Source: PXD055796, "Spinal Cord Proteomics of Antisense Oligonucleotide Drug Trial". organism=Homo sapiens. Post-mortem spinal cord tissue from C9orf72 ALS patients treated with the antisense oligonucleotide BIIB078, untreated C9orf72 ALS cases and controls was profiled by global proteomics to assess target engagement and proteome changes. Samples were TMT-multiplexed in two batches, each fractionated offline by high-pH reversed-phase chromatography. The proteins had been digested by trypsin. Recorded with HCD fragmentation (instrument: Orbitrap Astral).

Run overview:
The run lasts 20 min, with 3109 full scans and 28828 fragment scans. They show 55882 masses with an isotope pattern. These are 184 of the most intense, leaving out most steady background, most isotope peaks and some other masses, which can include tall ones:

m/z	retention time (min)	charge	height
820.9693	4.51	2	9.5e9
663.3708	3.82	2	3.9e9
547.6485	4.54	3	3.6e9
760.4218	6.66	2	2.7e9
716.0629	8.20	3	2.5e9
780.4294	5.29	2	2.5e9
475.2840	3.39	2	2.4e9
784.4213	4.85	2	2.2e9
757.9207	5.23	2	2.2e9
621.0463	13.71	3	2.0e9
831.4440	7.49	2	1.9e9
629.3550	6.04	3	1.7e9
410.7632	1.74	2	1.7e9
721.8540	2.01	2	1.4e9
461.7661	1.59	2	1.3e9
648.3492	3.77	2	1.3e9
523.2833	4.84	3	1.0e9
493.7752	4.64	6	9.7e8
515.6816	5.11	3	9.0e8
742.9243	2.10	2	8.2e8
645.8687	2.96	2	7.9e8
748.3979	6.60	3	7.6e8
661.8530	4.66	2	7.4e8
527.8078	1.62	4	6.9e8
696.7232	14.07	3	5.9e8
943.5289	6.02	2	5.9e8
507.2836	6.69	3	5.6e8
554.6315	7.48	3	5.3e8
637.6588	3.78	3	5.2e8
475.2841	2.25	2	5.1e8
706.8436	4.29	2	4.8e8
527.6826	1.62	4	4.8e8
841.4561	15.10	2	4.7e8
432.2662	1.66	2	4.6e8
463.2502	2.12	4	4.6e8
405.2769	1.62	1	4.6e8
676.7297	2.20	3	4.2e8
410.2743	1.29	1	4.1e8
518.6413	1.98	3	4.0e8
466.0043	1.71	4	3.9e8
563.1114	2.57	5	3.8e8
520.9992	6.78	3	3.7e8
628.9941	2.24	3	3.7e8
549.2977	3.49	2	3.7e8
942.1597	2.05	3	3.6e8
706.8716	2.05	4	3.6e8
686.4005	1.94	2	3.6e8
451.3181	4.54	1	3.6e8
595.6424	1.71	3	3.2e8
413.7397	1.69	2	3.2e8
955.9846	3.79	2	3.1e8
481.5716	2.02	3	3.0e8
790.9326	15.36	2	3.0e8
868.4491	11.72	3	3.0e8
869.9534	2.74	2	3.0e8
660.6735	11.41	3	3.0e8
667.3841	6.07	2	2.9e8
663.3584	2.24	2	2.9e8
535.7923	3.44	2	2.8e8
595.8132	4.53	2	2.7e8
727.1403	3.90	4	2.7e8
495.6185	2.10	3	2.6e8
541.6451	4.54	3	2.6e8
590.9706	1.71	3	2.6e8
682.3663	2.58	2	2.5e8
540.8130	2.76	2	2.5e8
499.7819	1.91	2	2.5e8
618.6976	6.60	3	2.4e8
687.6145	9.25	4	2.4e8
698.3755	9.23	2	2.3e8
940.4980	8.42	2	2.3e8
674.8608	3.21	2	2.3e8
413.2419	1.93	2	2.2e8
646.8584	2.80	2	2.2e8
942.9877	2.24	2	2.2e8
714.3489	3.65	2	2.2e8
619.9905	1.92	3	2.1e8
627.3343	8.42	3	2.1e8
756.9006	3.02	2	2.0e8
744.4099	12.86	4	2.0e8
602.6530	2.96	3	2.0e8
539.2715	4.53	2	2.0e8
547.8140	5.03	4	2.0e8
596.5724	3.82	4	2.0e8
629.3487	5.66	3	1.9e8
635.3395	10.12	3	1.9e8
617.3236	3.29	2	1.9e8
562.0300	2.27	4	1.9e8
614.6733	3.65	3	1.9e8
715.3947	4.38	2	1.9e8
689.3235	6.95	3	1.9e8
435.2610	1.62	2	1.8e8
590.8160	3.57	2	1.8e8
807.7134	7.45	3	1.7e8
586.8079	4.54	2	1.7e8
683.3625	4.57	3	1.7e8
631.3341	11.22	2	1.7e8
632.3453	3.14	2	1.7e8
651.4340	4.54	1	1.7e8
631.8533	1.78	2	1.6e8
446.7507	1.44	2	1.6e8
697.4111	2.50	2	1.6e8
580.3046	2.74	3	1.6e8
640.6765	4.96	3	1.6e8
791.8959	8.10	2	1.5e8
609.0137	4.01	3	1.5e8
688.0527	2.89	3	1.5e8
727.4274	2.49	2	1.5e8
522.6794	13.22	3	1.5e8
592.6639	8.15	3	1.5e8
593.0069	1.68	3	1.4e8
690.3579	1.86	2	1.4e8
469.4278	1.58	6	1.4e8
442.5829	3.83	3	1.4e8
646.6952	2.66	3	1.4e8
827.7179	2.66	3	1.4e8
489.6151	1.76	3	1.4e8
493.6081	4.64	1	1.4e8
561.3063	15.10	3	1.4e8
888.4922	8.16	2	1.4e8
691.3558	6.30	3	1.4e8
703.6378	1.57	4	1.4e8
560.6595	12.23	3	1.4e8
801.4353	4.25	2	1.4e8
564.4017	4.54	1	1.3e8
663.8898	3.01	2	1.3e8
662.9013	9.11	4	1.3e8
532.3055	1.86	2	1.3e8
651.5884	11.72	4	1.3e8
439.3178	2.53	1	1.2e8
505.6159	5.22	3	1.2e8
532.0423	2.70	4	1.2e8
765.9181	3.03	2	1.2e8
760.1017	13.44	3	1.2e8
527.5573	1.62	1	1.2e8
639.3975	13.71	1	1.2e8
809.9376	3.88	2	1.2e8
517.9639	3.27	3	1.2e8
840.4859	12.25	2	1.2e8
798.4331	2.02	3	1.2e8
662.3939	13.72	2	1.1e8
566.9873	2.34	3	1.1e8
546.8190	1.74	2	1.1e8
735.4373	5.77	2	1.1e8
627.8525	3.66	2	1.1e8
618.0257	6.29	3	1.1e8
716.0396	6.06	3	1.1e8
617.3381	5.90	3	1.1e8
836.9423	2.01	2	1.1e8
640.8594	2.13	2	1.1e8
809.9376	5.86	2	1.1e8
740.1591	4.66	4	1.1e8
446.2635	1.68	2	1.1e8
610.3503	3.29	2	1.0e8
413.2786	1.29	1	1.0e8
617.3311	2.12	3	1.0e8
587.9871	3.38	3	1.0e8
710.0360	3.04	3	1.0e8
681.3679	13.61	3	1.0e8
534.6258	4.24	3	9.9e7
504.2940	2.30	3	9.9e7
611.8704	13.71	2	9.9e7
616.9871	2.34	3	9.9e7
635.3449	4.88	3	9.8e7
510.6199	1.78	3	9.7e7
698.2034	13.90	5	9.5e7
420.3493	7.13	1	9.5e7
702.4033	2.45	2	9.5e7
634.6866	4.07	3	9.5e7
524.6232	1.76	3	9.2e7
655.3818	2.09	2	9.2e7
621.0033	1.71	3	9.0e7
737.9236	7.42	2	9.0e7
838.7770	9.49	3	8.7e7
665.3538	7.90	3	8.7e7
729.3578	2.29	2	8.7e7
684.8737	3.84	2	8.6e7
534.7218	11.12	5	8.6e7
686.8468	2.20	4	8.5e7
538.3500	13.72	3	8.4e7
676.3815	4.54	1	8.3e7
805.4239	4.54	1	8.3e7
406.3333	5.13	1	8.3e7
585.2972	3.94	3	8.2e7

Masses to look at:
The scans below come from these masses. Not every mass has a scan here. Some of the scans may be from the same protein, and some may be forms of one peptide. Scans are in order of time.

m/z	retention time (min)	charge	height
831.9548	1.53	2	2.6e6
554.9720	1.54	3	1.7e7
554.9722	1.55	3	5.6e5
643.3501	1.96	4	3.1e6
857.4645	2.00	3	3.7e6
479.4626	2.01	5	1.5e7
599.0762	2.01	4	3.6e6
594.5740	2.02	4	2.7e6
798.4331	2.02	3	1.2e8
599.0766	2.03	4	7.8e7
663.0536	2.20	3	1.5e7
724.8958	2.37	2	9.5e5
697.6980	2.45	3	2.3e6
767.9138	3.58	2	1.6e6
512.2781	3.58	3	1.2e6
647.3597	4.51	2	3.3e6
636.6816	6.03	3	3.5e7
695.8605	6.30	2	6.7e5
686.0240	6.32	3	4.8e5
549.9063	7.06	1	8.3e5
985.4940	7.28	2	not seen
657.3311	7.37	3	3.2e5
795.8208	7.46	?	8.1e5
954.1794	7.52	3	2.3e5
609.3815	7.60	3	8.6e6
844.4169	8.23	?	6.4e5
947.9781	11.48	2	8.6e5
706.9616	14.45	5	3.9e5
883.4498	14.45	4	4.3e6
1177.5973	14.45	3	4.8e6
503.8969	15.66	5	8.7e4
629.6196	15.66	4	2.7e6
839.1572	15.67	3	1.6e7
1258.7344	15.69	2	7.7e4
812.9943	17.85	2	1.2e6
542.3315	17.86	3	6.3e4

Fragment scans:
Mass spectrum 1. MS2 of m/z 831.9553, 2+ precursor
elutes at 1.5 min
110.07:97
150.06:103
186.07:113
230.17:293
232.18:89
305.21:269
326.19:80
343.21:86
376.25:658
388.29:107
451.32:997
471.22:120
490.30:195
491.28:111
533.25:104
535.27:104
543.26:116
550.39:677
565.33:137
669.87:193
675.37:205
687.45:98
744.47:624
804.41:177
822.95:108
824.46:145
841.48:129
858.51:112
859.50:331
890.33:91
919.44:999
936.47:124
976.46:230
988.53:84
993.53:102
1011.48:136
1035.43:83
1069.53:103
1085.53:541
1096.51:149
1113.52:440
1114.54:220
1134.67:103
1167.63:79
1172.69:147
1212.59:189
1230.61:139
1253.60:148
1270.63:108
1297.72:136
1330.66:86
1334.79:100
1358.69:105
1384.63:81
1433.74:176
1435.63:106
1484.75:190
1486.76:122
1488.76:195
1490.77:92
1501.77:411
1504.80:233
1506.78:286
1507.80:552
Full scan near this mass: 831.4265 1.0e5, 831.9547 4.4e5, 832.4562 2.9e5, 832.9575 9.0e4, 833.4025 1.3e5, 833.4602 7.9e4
ID: (+304.21)-ANGQEN(+0.98)GHVK(+304.21)
ID confidence: 0.99
Source protein: Myristoylated alanine-rich C-kinase substrate (MARCKS, P29966) (or a close relative)
Identified fragments: 919.44 (b6), 451.32 (y1), 550.39 (y2), 376.25 (b1), 744.47 (y4), 1085.53 (a8), 1113.52 (b8), 859.50 (y5), 305.21 (whole tag), 976.46 (b7), 675.37 (b4), 490.30 (b2), 1212.59 (b9), 804.41 (b5), 1096.51 (b8-NH3), 822.95 (prec-H2O^2), 1270.63 (y9-NH3), 687.45 (y3), 110.07 (H immonium), 988.53 (y6)

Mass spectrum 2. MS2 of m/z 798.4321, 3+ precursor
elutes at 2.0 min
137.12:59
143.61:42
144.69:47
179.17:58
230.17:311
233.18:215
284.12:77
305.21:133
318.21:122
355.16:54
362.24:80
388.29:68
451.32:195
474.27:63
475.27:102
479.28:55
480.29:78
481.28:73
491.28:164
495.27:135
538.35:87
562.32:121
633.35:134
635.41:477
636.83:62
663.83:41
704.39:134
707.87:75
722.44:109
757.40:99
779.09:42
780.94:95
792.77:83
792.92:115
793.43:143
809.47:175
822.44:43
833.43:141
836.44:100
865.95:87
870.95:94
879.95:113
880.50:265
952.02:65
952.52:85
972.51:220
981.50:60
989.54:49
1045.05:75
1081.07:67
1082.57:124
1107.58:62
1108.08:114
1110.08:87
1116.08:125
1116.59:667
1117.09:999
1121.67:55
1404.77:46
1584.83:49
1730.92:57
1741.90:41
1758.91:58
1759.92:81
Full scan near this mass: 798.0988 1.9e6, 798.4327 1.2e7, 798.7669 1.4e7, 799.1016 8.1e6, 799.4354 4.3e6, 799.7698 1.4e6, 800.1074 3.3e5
ID: (+304.21)-GEAAAERPGEAAVASSPSK(+304.21)
ID confidence: 0.99
Source protein: Myristoylated alanine-rich C-kinase substrate (MARCKS, P29966)
Identified fragments: 635.41 (y3), 880.50 (y6), 972.51 (b7-NH3), 451.32 (y1), 809.47 (y5), 491.28 (b2), 793.43 (b14^2 13C), 833.43 (b6), 495.27 (b7^2), 633.35 (b4), 704.39 (b5), 305.21 (whole tag), 318.21 (y3^2), 562.32 (b3), 792.92 (b14^2), 879.95 (b16^2), 722.44 (y4), 836.44 (b15^2), 757.40 (b13^2), 780.94 (y13^2), 870.95 (b16-H2O^2), 538.35 (y2), 952.52 (y17^2 13C), 792.77 (prec-NH3^3), 1759.92 (b16 13C), 362.24 (b1), 284.12 (internal PGE), 707.87 (b12^2), 481.28 (y7-H2O^2), 952.02 (y17^2), 636.83 (b10^2), 1758.91 (b16), 355.16 (internal PGEA), 1584.83 (b14), 989.54 (b7), 1404.77 (y12), 663.83 (b11-NH3^2)

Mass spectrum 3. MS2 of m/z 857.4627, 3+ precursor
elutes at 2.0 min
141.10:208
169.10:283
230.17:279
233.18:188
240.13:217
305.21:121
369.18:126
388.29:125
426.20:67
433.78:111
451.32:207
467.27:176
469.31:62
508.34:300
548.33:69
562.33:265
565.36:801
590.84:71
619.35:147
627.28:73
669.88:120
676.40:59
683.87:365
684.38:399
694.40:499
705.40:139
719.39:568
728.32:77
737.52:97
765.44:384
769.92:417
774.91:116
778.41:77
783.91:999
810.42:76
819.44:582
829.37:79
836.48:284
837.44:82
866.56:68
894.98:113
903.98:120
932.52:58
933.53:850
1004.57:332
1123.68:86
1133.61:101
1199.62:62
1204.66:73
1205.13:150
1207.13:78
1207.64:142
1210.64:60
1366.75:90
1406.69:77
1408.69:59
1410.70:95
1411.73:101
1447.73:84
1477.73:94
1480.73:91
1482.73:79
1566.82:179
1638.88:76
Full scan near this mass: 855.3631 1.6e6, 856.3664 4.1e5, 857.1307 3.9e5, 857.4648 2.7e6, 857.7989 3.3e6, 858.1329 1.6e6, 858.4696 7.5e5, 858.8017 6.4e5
ID: (+304.21)-K(+304.21)EAGEGGEAEAPAAEGGK(+304.21)
ID confidence: 0.99
Source protein: Myristoylated alanine-rich C-kinase substrate (MARCKS, P29966)
Identified fragments: 783.91 (b10^2), 933.53 (y7), 565.36 (y3), 819.44 (b11^2), 719.39 (b9^2), 694.40 (y4), 684.38 (b8^2 13C), 765.44 (y5), 683.87 (b8^2), 1004.57 (y8), 508.34 (y2), 836.48 (y6), 169.10 (internal AP), 562.33 (b5^2), 240.13 (internal APA), 141.10 (internal AP-CO), 451.32 (y1), 1566.82 (b10), 467.27 (y7^2), 619.35 (b7^2), 369.18 (internal AEAP), 305.21 (whole tag), 774.91 (b10-H2O^2), 894.98 (b13-NH3^2), 433.78 (b2^2), 1133.61 (y9), 737.52 (b1), 1366.75 (b8), 1447.73 (y13), 810.42 (b11-H2O^2), 1204.66 (y10), 590.84 (b6^2), 548.33 (y3-NH3), 866.56 (b2), 426.20 (internal PAAEG), 469.31 (b3^2), 676.40 (y4-H2O)

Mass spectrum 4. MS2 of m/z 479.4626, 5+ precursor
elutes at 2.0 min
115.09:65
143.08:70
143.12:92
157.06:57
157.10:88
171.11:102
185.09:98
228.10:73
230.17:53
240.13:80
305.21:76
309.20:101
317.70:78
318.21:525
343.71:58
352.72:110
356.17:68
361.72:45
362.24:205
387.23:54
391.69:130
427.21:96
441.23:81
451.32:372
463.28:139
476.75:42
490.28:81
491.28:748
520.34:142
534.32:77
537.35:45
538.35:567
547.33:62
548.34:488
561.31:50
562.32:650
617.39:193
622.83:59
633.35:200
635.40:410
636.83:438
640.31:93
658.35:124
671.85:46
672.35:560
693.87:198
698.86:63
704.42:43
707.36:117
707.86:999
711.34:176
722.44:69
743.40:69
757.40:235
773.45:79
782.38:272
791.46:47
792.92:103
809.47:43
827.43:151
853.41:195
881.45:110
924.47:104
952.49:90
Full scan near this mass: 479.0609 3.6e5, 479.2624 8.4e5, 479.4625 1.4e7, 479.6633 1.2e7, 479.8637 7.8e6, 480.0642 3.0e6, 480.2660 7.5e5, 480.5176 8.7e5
The same neutral mass as scan 2, at another charge and at about the same time. Recurring here: scan 2's b13^2, b14^2, y1, y2, y3, y3^2, y4 and y5.
ID: (+304.21)-GEAAAERPGEAAVASSPSK(+304.21)
ID confidence: 0.99
Source protein: Myristoylated alanine-rich C-kinase substrate (MARCKS, P29966)
Identified fragments: 707.86 (b12^2), 491.28 (b2), 562.32 (b3), 538.35 (y2), 672.35 (b11^2), 318.21 (y3^2), 636.83 (b10^2), 635.40 (y3), 451.32 (y1), 757.40 (b13^2), 362.24 (b1), 633.35 (b4), 617.39 (y3-H2O), 827.43 (b15-H2O^2), 520.34 (y2-H2O), 463.28 (a2), 352.72 (y4-H2O^2), 792.92 (b14^2), 171.11 (internal AV), 309.20 (y3-H2O^2), 185.09 (internal SP), 143.12 (internal AV-CO), 157.10 (internal SP-CO), 534.32 (a3), 305.21 (whole tag), 143.08 (internal AA), 722.44 (y4), 115.09 (internal AA-CO), 698.86 (b12-H2O^2), 791.46 (y5-H2O), 361.72 (y4^2), 704.42 (y4-H2O), 809.47 (y5)

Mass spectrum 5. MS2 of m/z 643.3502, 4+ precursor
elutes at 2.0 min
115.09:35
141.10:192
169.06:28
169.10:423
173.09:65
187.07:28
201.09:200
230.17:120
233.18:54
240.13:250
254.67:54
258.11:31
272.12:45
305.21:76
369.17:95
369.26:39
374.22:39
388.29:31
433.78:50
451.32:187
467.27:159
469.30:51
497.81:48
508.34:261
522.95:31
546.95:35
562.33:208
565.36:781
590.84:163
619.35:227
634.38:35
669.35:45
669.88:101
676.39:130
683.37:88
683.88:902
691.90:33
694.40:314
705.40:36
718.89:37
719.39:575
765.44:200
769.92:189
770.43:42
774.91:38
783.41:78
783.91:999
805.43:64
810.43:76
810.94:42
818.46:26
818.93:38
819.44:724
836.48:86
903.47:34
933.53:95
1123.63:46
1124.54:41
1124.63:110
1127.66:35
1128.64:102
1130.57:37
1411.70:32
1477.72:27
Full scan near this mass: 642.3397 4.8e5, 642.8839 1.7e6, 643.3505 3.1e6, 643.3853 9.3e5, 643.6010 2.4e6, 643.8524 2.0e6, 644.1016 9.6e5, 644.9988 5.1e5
The same neutral mass as scan 3, in a different charge state and at about the same time. The peaks in common include scan 3's y1, y2, y3, y4, y5, y6, y7 and y7^2.
ID: (+304.21)-K(+304.21)EAGEGGEAEAPAAEGGK(+304.21)
ID confidence: 0.99
Source protein: Myristoylated alanine-rich C-kinase substrate (MARCKS, P29966)
Identified fragments: 783.91 (b10^2), 683.88 (b8^2), 565.36 (y3), 819.44 (b11^2), 719.39 (b9^2), 169.10 (internal AP), 694.40 (y4), 508.34 (y2), 240.13 (internal APA), 619.35 (b7^2), 562.33 (b5^2), 765.44 (y5), 201.09 (internal EA), 141.10 (internal AP-CO), 451.32 (y1), 590.84 (b6^2), 467.27 (y7^2), 676.39 (y4-H2O), 369.17 (internal AEAP), 933.53 (y7), 836.48 (y6), 305.21 (whole tag), 810.43 (b11-H2O^2), 173.09 (internal EA-CO), 254.67 (y2^2), 469.30 (b3^2), 433.78 (b2^2), 497.81 (b4^2), 272.12 (internal AEA), 369.26 (b1^2), 374.22 (y5-H2O^2), 774.91 (b10-H2O^2), 903.47 (b13^2), 258.11 (internal EAG), 169.06 (internal GE-H2O), 187.07 (internal GE), 818.46 (y6-H2O)

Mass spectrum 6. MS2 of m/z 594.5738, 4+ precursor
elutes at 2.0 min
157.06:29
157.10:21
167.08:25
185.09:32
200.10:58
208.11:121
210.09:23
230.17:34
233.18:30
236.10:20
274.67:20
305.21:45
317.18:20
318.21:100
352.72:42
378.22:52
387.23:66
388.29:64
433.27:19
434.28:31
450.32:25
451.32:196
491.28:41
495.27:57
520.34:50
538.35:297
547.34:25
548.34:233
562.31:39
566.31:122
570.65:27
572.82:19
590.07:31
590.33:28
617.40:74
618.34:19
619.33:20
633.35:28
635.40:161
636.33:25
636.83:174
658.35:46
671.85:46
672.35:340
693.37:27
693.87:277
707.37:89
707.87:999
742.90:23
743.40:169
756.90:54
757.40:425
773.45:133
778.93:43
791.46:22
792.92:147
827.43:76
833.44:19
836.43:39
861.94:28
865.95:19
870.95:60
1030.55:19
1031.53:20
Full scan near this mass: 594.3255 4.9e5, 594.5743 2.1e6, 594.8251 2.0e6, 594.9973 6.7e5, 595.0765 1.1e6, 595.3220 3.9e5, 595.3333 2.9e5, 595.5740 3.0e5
ID: no reliable match

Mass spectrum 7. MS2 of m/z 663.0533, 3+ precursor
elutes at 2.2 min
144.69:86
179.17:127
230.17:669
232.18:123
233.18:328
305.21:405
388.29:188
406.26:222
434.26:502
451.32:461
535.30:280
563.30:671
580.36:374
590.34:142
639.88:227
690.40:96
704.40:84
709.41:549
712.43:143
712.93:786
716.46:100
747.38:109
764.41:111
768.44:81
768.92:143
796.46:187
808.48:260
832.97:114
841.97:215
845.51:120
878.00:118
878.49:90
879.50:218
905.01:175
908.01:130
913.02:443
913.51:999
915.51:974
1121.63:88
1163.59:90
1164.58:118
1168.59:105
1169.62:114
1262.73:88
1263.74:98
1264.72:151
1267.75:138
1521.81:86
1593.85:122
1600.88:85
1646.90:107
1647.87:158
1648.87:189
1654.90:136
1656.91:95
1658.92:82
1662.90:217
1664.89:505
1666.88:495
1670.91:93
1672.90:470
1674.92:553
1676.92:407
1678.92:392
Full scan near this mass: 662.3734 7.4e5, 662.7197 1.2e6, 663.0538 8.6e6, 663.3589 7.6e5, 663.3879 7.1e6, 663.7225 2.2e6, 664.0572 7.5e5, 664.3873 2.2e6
ID: (+304.21)-EEPSK(+304.21)VEEK(+304.21)
ID confidence: 0.99
Source protein: Myristoylated alanine-rich C-kinase substrate (MARCKS, P29966)
Identified fragments: 712.93 (y7^2), 563.30 (b2), 709.41 (y3), 434.26 (b1), 451.32 (y1), 305.21 (whole tag), 580.36 (y2), 535.30 (a2), 808.48 (y4), 639.88 (b6^2), 406.26 (a1), 768.92 (b8^2), 590.34 (b5^2), 845.51 (internal PSK(+304.21)VE), 747.38 (b4), 716.46 (internal PSK(+304.21)V), 704.40 (b7^2), 768.44 (y8-H2O^2)

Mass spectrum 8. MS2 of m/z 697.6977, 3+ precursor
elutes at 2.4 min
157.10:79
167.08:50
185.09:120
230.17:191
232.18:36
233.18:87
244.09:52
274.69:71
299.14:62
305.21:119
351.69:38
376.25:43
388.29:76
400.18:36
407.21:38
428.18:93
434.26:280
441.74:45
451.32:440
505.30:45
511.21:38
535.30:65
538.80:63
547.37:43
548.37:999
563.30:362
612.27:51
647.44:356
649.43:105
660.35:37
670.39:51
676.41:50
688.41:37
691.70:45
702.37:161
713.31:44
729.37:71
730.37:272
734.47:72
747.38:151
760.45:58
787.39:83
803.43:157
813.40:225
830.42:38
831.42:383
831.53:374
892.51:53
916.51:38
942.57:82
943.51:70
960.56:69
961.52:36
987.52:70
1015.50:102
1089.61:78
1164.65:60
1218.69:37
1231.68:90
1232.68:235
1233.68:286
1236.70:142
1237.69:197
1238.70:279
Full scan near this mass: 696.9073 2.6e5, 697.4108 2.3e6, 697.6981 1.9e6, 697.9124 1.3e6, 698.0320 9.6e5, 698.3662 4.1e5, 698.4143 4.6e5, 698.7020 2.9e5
ID: (+304.21)-AED(-18.01)GATPSPSNETPK(+304.21)
ID confidence: 0.80
Competing matches: something else, probability 0.20
Source protein: Myristoylated alanine-rich C-kinase substrate (MARCKS, P29966), if the peptide is right
Identified fragments: 548.37 (y2), 451.32 (y1), 831.42 (b6), 730.37 (b5), 813.40 (b6-H2O), 702.37 (a5), 305.21 (whole tag), 649.43 (y3), 1015.50 (b8), 428.18 (internal PSNE), 274.69 (y2^2), 538.80 (y7^2), 299.14 (internal PSN), 760.45 (y4-H2O), 892.51 (y5), 612.27 (internal PSPSNE), 691.70 (prec-H2O^3), 505.30 (b2), 376.25 (b1), 961.52 (y6-H2O)

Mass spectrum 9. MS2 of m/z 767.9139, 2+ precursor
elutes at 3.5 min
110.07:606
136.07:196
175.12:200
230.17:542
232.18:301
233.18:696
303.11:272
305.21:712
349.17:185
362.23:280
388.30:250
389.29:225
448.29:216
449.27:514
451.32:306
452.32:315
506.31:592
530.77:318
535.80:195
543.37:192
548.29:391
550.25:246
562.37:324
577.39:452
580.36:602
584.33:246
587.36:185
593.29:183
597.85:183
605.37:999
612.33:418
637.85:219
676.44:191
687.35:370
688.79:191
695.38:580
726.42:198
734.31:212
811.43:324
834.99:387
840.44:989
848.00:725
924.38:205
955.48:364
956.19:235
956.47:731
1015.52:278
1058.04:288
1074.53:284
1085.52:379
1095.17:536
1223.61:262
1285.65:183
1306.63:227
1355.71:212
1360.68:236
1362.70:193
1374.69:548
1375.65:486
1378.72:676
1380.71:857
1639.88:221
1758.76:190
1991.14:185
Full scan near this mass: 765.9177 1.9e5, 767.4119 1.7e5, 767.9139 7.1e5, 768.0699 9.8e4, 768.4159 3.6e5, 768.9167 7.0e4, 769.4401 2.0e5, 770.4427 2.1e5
ID: (+304.21)-GSYLDDEK(+304.21)
ID confidence: 0.99
Source protein: Alpha-1-acid glycoprotein 2 (ORM2, P19652)
Identified fragments: 840.44 (b5), 305.21 (whole tag), 580.36 (y2), 695.38 (y3), 449.27 (b2), 612.33 (b3), 955.48 (b6), 451.32 (y1), 362.23 (b1), 584.33 (a3), 136.07 (Y immonium)

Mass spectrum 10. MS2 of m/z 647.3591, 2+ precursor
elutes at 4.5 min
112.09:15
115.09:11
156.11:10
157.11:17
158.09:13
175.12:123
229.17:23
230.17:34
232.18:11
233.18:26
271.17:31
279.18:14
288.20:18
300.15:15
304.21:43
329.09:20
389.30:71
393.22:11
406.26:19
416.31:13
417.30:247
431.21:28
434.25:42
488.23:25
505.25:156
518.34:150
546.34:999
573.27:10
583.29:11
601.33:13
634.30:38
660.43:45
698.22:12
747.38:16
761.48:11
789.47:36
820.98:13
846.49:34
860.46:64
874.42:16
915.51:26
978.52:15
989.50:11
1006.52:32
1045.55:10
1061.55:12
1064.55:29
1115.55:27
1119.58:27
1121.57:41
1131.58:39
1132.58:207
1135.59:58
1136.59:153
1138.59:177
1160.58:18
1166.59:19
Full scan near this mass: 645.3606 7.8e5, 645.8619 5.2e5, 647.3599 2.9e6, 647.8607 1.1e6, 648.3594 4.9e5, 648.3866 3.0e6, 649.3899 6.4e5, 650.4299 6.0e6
ID: (+304.21)-EIIEGC(+57.02)IR
ID confidence: 0.99
Source protein: Serine/threonine-protein kinase WNK1 (WNK1, Q9H4A3) (or a close relative)
Identified fragments: 505.25 (y4), 175.12 (y1), 860.46 (y7), 660.43 (b3), 434.25 (b1), 634.30 (y5), 789.47 (b4), 846.49 (b5), 1006.52 (b6), 271.17 (y2-NH3), 431.21 (y3-NH3), 488.23 (y4-NH3), 406.26 (a1), 288.20 (y2), 157.11 (y1-H2O), 747.38 (y6), 978.52 (a6), 300.15 (internal IEG), 112.09 (R-NH3 immonium), 158.09 (y1-NH3)

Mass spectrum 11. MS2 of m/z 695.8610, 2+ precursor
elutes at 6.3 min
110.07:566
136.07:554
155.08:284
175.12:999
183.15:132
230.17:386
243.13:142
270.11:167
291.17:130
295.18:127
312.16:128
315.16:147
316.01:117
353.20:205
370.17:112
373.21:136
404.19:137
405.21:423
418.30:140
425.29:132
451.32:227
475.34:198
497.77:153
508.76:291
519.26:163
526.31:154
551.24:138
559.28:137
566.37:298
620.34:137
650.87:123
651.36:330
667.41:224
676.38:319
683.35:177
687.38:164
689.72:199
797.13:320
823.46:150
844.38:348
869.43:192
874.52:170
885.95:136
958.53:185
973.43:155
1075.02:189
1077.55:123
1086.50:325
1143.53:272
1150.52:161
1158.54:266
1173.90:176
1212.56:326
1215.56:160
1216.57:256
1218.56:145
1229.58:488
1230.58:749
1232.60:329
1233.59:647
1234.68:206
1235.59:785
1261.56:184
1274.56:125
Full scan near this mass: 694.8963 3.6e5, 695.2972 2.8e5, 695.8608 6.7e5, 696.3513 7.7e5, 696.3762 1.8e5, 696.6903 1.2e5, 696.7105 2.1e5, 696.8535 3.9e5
ID: (+304.21)-LEEFYTER
ID confidence: 0.99
Source protein: Dedicator of cytokinesis protein 6 (DOCK6, Q96HP0)
Identified fragments: 175.12 (y1), 136.07 (Y immonium), 405.21 (y3), 844.38 (y6), 676.38 (b3), 973.43 (y7), 823.46 (b4), 418.30 (b1), 551.24 (y4-NH3)

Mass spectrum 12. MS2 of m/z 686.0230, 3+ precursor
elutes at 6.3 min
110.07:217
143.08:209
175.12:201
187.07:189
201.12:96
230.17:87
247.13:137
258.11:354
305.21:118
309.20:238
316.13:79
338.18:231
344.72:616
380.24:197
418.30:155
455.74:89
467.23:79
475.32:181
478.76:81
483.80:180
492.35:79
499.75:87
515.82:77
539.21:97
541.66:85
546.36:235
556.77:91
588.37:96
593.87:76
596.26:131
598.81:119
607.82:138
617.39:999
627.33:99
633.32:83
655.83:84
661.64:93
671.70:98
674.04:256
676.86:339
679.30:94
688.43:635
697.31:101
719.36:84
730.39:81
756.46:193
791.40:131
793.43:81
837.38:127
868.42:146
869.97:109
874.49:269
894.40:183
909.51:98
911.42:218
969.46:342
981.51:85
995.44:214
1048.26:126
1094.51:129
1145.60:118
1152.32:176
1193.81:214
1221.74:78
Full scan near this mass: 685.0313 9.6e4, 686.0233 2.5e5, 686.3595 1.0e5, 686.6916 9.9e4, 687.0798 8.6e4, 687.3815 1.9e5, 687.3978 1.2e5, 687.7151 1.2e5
ID: (+304.21)-LGAAAADAVTGRTEEYR via the M+1 peak
ID confidence: 0.90
Source protein: Serine/threonine-protein kinase WNK1 (WNK1, Q9H4A3)
Identified fragments: 617.39 (b4), 688.43 (b5), 258.11 (internal AAD), 874.49 (b7), 546.36 (b3), 338.18 (y2), 175.12 (y1), 475.32 (b2), 418.30 (b1), 596.26 (y4), 305.21 (whole tag), 697.31 (y5), 679.30 (y5-H2O), 467.23 (y3)

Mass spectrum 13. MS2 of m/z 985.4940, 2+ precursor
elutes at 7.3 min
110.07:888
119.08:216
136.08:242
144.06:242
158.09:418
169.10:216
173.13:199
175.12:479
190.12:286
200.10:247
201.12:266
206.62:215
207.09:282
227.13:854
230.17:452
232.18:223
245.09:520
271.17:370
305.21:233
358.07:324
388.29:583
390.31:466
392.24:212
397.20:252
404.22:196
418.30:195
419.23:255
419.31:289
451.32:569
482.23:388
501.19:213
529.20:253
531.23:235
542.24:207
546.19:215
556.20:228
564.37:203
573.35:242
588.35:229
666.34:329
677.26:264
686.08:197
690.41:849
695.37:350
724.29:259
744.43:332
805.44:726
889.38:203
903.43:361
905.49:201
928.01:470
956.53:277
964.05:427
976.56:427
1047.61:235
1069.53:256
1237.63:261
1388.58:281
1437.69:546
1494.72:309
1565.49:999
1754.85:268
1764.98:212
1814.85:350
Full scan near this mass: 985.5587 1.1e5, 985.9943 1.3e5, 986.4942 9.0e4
ID: (+304.21)-IDSANMNDDITTSLR
ID confidence: 0.90
Source protein: Exosome complex exonuclease RRP44 (DIS3, Q9Y2L1)
Identified fragments: 690.41 (y6), 805.44 (b5), 1437.69 (y13), 175.12 (y1), 390.31 (a1), 158.09 (y1-NH3), 271.17 (y2-NH3), 903.43 (y8-NH3), 1494.72 (b11), 305.21 (whole tag), 418.30 (b1)

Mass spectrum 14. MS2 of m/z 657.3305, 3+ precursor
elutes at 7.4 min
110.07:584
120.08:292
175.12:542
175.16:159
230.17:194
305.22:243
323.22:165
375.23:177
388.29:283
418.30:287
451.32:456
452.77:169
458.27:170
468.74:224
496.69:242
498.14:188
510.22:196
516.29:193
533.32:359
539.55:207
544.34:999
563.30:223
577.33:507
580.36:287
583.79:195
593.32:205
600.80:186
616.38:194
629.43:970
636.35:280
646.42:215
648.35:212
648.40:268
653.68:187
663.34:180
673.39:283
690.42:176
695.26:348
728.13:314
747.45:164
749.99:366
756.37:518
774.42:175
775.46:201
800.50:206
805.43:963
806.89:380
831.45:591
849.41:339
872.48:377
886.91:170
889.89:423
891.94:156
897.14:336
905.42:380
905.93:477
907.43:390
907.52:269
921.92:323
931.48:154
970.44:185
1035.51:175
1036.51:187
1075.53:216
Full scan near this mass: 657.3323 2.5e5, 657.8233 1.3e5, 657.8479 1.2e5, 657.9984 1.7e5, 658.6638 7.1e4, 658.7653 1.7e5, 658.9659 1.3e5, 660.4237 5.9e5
The same neutral mass as scan 13, in a different charge state and at about the same time. The peaks in common include that scan's b1, b5, y1 and y6.
ID: (+304.21)-IDSANMNDDITTSLR
ID confidence: 0.99
Source protein: Exosome complex exonuclease RRP44 (DIS3, Q9Y2L1)
Identified fragments: 805.43 (b5), 175.12 (y1), 577.33 (y5), 533.32 (b2), 418.30 (b1), 375.23 (y3), 690.42 (y6), 458.27 (y4-H2O)

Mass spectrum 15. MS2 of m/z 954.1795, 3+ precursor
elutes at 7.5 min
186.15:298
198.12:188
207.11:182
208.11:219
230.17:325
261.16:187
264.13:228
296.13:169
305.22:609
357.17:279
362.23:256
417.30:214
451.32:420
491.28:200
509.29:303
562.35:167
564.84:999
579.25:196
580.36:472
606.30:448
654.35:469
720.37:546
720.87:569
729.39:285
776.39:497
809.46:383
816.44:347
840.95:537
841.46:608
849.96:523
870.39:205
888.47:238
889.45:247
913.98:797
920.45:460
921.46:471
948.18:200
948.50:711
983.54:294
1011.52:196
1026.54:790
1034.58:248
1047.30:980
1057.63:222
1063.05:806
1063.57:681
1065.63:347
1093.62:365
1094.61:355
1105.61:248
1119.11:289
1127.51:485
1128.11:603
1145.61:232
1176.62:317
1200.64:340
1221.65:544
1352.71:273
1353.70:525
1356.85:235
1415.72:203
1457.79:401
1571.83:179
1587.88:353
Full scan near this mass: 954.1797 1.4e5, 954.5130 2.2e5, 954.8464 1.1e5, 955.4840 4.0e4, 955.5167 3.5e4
ID: (+304.21)-ADDPLRLDQELQQPQTQEK(+304.21)
ID confidence: 0.99
Source protein: TP53-binding protein 1 (TP53BP1, Q12888)
Identified fragments: 913.98 (b13^2), 1026.54 (b15^2), 948.50 (prec-NH3^3), 841.46 (b12-H2O^2 13C), 1128.11 (y16^2), 720.87 (b10-NH3^2), 720.37 (b10-H2O^2), 840.95 (b12-H2O^2), 849.96 (b12^2), 580.36 (y2), 606.30 (b3), 451.32 (y1), 809.46 (y4), 816.44 (b5), 1200.64 (b8), 1176.62 (y17-H2O^2), 509.29 (y6-NH3^2), 1119.11 (y16-H2O^2), 729.39 (b10^2), 357.17 (internal LDQ), 1034.58 (y6), 888.47 (y12^2), 1145.61 (y7-NH3), 948.18 (prec-H2O^3), 491.28 (b2), 562.35 (y2-H2O)

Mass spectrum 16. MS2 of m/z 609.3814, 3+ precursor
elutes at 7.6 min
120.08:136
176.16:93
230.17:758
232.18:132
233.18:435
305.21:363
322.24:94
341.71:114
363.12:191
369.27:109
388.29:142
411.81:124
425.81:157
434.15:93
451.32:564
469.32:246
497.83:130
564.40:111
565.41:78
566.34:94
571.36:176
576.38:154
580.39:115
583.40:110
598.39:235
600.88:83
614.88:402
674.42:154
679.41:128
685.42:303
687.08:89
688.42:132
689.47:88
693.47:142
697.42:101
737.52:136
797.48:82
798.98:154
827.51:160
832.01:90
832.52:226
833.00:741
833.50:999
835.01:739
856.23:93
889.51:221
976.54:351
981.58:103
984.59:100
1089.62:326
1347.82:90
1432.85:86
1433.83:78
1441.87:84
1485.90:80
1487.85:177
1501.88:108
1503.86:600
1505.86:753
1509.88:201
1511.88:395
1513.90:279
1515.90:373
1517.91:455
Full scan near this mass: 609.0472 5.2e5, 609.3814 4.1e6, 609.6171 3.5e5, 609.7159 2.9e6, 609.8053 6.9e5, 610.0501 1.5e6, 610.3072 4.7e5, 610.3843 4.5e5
ID: (+304.21)-K(+304.21)LSGFSFK(+304.21)
ID confidence: 0.99
Source protein: Myristoylated alanine-rich C-kinase substrate (MARCKS, P29966)
Identified fragments: 451.32 (y1), 614.88 (b6^2), 305.21 (whole tag), 976.54 (y6), 1089.62 (y7), 685.42 (y3), 469.32 (b3^2), 598.39 (y2), 889.51 (y5), 571.36 (b5^2), 425.81 (b2^2), 737.52 (b1), 120.08 (F immonium), 497.83 (b4^2), 679.41 (b7-H2O^2), 369.27 (b1^2)

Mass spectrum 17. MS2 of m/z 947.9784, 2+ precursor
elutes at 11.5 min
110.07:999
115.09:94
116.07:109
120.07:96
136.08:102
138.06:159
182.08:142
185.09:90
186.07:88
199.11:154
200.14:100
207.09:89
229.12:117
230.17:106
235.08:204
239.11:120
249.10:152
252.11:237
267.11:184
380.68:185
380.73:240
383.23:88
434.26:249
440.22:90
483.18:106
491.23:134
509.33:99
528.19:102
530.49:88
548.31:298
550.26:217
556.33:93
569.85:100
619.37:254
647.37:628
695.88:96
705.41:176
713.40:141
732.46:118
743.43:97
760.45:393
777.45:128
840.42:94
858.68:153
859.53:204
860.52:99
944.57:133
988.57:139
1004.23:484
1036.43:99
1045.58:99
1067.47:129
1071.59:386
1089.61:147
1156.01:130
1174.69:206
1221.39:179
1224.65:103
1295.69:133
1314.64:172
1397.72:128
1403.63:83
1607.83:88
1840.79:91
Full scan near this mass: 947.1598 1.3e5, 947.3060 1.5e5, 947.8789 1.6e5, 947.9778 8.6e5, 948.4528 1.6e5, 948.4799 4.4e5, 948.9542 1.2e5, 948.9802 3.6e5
ID: (+304.21)-ENVLVETLNHEMY
ID confidence: 0.99
Source protein: Amine oxidase [flavin-containing] B (MAOB, P27338)
Identified fragments: 110.07 (H immonium), 647.37 (b3), 760.45 (b4), 1071.59 (b7-H2O), 548.31 (b2), 619.37 (a3), 434.26 (b1), 859.53 (b5), 1089.61 (b7), 182.08 (y1), 988.57 (b6), 732.46 (a4), 136.08 (Y immonium), 1036.43 (y8), 743.43 (b4-NH3)

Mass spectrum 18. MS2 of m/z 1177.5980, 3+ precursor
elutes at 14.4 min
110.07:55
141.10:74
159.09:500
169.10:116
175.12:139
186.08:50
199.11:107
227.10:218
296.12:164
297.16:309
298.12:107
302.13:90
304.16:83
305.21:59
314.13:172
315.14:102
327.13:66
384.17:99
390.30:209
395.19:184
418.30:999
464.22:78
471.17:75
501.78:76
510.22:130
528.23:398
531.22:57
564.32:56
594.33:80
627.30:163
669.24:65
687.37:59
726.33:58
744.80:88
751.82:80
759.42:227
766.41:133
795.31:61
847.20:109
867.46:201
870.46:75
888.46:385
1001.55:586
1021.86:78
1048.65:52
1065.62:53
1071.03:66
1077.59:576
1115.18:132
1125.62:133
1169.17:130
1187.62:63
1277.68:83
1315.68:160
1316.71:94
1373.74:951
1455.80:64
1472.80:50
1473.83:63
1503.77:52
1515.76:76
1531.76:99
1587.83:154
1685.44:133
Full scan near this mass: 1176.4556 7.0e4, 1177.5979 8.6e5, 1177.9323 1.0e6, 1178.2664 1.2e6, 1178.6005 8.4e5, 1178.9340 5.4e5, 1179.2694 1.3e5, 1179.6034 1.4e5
ID: (+304.21)-IPEDEIWQSEPESVDVPAQPITTTFLER
ID confidence: 0.99
Source protein: Amine oxidase [flavin-containing] B (MAOB, P27338)
Identified fragments: 418.30 (b1), 1373.74 (y12), 1001.55 (b6), 1077.59 (y9), 159.09 (W immonium), 528.23 (internal PESVD), 888.46 (b5), 297.16 (internal PAQ), 759.42 (b4), 227.10 (internal PE), 390.30 (a1), 867.46 (y7), 314.13 (internal SEP), 296.12 (internal SEP-H2O), 627.30 (internal PESVDV), 1315.68 (b8), 1587.83 (y14), 175.12 (y1), 766.41 (y6), 169.10 (internal PA), 199.11 (internal PE-CO), 315.14 (internal WQ), 1531.76 (b10), 302.13 (internal SVD), 304.16 (y2), 594.33 (y10-H2O^2), 471.17 (internal PEDE), 141.10 (internal PA-CO), 1187.62 (b7), 305.21 (whole tag), 687.37 (y12^2), 531.22 (internal WQSE), 1503.77 (a10), 1472.80 (y13)

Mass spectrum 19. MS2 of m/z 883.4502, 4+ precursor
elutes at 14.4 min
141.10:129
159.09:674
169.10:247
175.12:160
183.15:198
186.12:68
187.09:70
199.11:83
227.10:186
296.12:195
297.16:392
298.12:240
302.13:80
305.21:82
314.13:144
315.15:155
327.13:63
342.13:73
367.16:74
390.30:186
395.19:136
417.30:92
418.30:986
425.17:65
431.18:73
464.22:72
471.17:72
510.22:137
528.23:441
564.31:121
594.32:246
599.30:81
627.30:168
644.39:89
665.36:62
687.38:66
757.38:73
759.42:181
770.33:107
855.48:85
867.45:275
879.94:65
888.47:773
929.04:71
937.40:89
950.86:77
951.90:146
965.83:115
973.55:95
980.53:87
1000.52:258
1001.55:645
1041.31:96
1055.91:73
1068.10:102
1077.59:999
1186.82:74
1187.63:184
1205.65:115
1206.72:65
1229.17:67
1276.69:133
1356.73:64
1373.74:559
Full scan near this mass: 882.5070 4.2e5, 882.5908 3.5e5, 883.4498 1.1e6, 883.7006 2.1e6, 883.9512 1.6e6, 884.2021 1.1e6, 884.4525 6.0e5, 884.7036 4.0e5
Same neutral mass as scan 18, in a different charge state and at about the same time. Recurring here: that scan's b5, b6, b7, y1, y7, y9, y12 and y12^2.
ID: (+304.21)-IPEDEIWQSEPESVDVPAQPITTTFLER
ID confidence: 0.99
Source protein: Amine oxidase [flavin-containing] B (MAOB, P27338)
Identified fragments: 1077.59 (y9), 418.30 (b1), 888.47 (b5), 159.09 (W immonium), 1001.55 (b6), 1373.74 (y12), 528.23 (internal PESVD), 297.16 (internal PAQ), 867.45 (y7), 1000.52 (y18^2), 169.10 (internal PA), 594.32 (y10-H2O^2), 296.12 (internal SEP-H2O), 227.10 (internal PE), 390.30 (a1), 1187.63 (b7), 759.42 (b4), 627.30 (internal PESVDV), 175.12 (y1), 315.15 (internal WQ), 314.13 (internal SEP), 1276.69 (y11), 141.10 (internal PA-CO), 564.31 (y4), 1205.65 (y10), 770.33 (internal PEDEIW), 973.55 (a6), 644.39 (b3), 980.53 (y8), 199.11 (internal PE-CO), 305.21 (whole tag), 302.13 (internal SVD), 342.13 (internal PED), 431.18 (internal ESVD), 471.17 (internal PEDE), 687.38 (y12^2), 1356.73 (y12-NH3), 665.36 (y5)

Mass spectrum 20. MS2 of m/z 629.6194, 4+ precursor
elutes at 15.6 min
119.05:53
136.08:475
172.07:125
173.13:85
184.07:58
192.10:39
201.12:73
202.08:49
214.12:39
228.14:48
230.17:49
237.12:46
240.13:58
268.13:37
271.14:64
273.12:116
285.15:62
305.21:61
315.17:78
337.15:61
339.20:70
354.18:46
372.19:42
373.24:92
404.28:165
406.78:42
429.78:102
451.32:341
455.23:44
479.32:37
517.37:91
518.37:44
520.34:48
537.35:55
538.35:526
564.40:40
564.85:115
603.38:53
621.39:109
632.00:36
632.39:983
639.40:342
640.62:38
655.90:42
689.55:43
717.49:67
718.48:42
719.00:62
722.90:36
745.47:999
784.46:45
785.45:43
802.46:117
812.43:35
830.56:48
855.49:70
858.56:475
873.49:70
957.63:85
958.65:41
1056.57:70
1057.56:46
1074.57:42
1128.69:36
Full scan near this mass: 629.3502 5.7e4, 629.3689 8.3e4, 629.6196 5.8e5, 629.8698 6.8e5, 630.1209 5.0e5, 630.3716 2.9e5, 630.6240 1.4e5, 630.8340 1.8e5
ID: (+304.21)-VLDLIVNGISINSAYTSK(+304.21)
ID confidence: 0.99
Source protein: Plasma membrane calcium-transporting ATPase 4 (ATP2B4, P23634)
Identified fragments: 745.47 (b4), 632.39 (b3), 538.35 (y2), 858.56 (b5), 136.08 (Y immonium), 639.40 (y3), 451.32 (y1), 404.28 (b1), 172.07 (internal NG), 802.46 (y4), 273.12 (internal NSA), 621.39 (y3-H2O), 173.13 (internal IS-CO), 957.63 (b6), 201.12 (internal IS), 855.49 (y5-H2O), 873.49 (y5), 271.14 (internal VNG), 285.15 (internal NGI), 305.21 (whole tag), 184.07 (internal NS-H2O), 202.08 (internal NS), 228.14 (internal IN), 830.56 (a5), 520.34 (y2-H2O), 1057.56 (y7-NH3), 1074.57 (y7), 372.19 (internal NGIS), 214.12 (internal VN), 722.90 (y11^2), 1128.69 (b8)

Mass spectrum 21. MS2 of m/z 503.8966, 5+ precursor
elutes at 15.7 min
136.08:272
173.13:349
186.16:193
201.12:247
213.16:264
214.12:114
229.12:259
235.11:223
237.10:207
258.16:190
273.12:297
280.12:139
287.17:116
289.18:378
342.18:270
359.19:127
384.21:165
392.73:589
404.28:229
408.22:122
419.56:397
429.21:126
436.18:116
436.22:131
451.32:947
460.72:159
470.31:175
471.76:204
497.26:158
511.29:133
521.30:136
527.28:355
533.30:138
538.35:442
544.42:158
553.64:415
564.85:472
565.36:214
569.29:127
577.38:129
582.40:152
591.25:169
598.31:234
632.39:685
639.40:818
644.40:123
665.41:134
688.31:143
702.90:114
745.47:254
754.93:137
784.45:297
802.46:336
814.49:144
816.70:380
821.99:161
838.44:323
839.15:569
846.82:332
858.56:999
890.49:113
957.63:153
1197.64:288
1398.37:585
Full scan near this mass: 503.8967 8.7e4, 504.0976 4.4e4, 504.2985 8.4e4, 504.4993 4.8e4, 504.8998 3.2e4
Same neutral mass as scan 20, in a different charge state and at about the same time. Recurring here: scan 20's b3, b4, b5, b6, y1, y2, y3 and y4.
ID: (+304.21)-VLDLIVNGISINSAYTSK(+304.21)
ID confidence: 0.99
Source protein: Plasma membrane calcium-transporting ATPase 4 (ATP2B4, P23634)
Identified fragments: 858.56 (b5), 451.32 (y1), 639.40 (y3), 632.39 (b3), 392.73 (y4-H2O^2), 839.15 (prec^3), 538.35 (y2), 802.46 (y4), 273.12 (internal NSA), 784.45 (y4-H2O), 136.08 (Y immonium), 745.47 (b4), 404.28 (b1), 471.76 (y6-H2O^2), 957.63 (b6), 436.18 (internal NSAY)

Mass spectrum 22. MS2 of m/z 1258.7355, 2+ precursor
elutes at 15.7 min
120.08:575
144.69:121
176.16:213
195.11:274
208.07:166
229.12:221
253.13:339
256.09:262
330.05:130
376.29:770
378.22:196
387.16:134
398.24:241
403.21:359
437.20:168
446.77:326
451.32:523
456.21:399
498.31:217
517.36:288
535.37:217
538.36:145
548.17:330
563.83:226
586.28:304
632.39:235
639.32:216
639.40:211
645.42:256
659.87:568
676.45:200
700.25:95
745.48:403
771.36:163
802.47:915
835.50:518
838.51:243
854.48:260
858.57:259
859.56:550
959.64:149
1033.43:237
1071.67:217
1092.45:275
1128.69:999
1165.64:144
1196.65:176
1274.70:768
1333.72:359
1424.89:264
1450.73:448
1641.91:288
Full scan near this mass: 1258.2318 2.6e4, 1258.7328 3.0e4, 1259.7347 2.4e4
ID: (+304.21)-VLDLIVNGISINSAYTSK(+304.21) via the M+1 peak
ID confidence: 0.99
Source protein: Plasma membrane calcium-transporting ATPase 4 (ATP2B4, P23634)
Identified fragments: 1128.69 (b8), 802.47 (y4), 376.29 (a1), 1274.70 (y9), 859.56 (b5 13C), 451.32 (y1), 745.48 (b4), 517.36 (b2), 1424.89 (b11-NH3), 858.57 (b5), 632.39 (b3), 1071.67 (b7), 639.40 (y3), 538.36 (y2)

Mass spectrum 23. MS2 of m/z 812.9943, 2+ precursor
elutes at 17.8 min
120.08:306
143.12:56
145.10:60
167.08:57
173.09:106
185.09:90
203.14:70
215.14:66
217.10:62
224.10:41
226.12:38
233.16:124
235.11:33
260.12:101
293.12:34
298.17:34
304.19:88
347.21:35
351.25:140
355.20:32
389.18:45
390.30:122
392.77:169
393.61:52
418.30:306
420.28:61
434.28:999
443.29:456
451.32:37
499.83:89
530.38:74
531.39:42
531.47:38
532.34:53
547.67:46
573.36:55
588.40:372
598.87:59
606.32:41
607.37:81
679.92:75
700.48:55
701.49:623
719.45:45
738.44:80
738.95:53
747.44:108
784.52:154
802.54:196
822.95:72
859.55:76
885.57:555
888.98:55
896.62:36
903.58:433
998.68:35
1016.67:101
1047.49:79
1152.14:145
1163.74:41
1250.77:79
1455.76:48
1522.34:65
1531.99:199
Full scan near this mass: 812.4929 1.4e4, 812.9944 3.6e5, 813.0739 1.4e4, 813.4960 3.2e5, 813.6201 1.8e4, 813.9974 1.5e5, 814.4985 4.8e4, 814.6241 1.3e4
ID: (+304.21)-LIGLTTIFSATAL
ID confidence: 0.99
Source protein: Amine oxidase [flavin-containing] B (MAOB, P27338)
Identified fragments: 701.49 (b4), 885.57 (b6-H2O), 903.58 (b6), 588.40 (b3), 418.30 (b1), 120.08 (F immonium), 802.54 (b5), 784.52 (b5-H2O), 390.30 (a1), 173.09 (internal AT), 1016.67 (b7), 260.12 (internal SAT), 304.19 (y3), 1250.77 (b9), 203.14 (y2), 215.14 (internal LT), 217.10 (internal FS-H2O), 145.10 (internal AT-CO), 1163.74 (b8), 235.11 (internal FS)

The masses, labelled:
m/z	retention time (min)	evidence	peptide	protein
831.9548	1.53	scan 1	(+304.21)-ANGQEN(+0.98)GHVK(+304.21)	MARCKS (or a close relative)
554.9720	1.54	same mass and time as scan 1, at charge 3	(+304.21)-ANGQEN(+0.98)GHVK(+304.21)	MARCKS (or a close relative)
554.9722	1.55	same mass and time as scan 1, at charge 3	(+304.21)-ANGQEN(+0.98)GHVK(+304.21)	MARCKS (or a close relative)
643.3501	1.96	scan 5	(+304.21)-K(+304.21)EAGEGGEAEAPAAEGGK(+304.21)	MARCKS
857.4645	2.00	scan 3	(+304.21)-K(+304.21)EAGEGGEAEAPAAEGGK(+304.21)	MARCKS
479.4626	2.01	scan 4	(+304.21)-GEAAAERPGEAAVASSPSK(+304.21)	MARCKS
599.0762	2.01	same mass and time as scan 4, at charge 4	(+304.21)-GEAAAERPGEAAVASSPSK(+304.21)	MARCKS
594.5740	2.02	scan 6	unknown	-
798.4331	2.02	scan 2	(+304.21)-GEAAAERPGEAAVASSPSK(+304.21)	MARCKS
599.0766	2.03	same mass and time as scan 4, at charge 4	(+304.21)-GEAAAERPGEAAVASSPSK(+304.21)	MARCKS
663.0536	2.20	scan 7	(+304.21)-EEPSK(+304.21)VEEK(+304.21)	MARCKS
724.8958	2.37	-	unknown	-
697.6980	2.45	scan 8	(+304.21)-AED(-18.01)GATPSPSNETPK(+304.21) (uncertain)	MARCKS, if the peptide is right
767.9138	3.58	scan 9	(+304.21)-GSYLDDEK(+304.21)	ORM2
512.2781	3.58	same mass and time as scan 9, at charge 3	(+304.21)-GSYLDDEK(+304.21)	ORM2
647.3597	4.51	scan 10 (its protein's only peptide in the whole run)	(+304.21)-EIIEGC(+57.02)IR	WNK1 (or a close relative) (rests on one peptide)
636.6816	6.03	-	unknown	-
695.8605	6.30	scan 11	(+304.21)-LEEFYTER	DOCK6
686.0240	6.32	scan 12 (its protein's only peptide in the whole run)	(+304.21)-LGAAAADAVTGRTEEYR via the M+1 peak	WNK1 (rests on one peptide)
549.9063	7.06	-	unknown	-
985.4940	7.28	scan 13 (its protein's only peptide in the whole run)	(+304.21)-IDSANMNDDITTSLR	DIS3 (rests on one peptide)
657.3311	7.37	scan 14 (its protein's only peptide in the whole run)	(+304.21)-IDSANMNDDITTSLR	DIS3 (rests on one peptide)
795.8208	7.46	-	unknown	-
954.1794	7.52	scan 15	(+304.21)-ADDPLRLDQELQQPQTQEK(+304.21)	TP53BP1
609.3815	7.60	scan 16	(+304.21)-K(+304.21)LSGFSFK(+304.21)	MARCKS
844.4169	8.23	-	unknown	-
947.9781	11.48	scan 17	(+304.21)-ENVLVETLNHEMY	MAOB
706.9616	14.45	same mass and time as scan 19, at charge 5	(+304.21)-IPEDEIWQSEPESVDVPAQPITTTFLER	MAOB
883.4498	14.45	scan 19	(+304.21)-IPEDEIWQSEPESVDVPAQPITTTFLER	MAOB
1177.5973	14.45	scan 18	(+304.21)-IPEDEIWQSEPESVDVPAQPITTTFLER	MAOB
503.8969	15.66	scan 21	(+304.21)-VLDLIVNGISINSAYTSK(+304.21)	ATP2B4
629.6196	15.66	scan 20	(+304.21)-VLDLIVNGISINSAYTSK(+304.21)	ATP2B4
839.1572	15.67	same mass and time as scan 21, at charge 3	(+304.21)-VLDLIVNGISINSAYTSK(+304.21)	ATP2B4
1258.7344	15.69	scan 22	(+304.21)-VLDLIVNGISINSAYTSK(+304.21) via the M+1 peak	ATP2B4
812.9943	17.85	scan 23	(+304.21)-LIGLTTIFSATAL	MAOB
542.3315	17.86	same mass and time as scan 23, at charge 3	(+304.21)-LIGLTTIFSATAL	MAOB

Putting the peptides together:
- Scans 1, 2, 3, 4, 5, 7 and 16: 5 peptides of Myristoylated alanine-rich C-kinase substrate (MARCKS, P29966). These scans cover residues 12-40, 165-172, 176-193 and 259-267 of its 332 residues. 1 of the peptides could also come from a close relative. Scan 8 may belong here too.
- Scans 10 and 12: 2 peptides of Serine/threonine-protein kinase WNK1 (WNK1, Q9H4A3). These scans cover residues 39-55 and 454-461 of its 2382 residues. 1 of the peptides could also come from a close relative.
- Scans 17, 18, 19 and 23: 3 peptides of Amine oxidase [flavin-containing] B (MAOB, P27338). These scans cover residues 243-255, 457-484 and 495-507 of its 520 residues.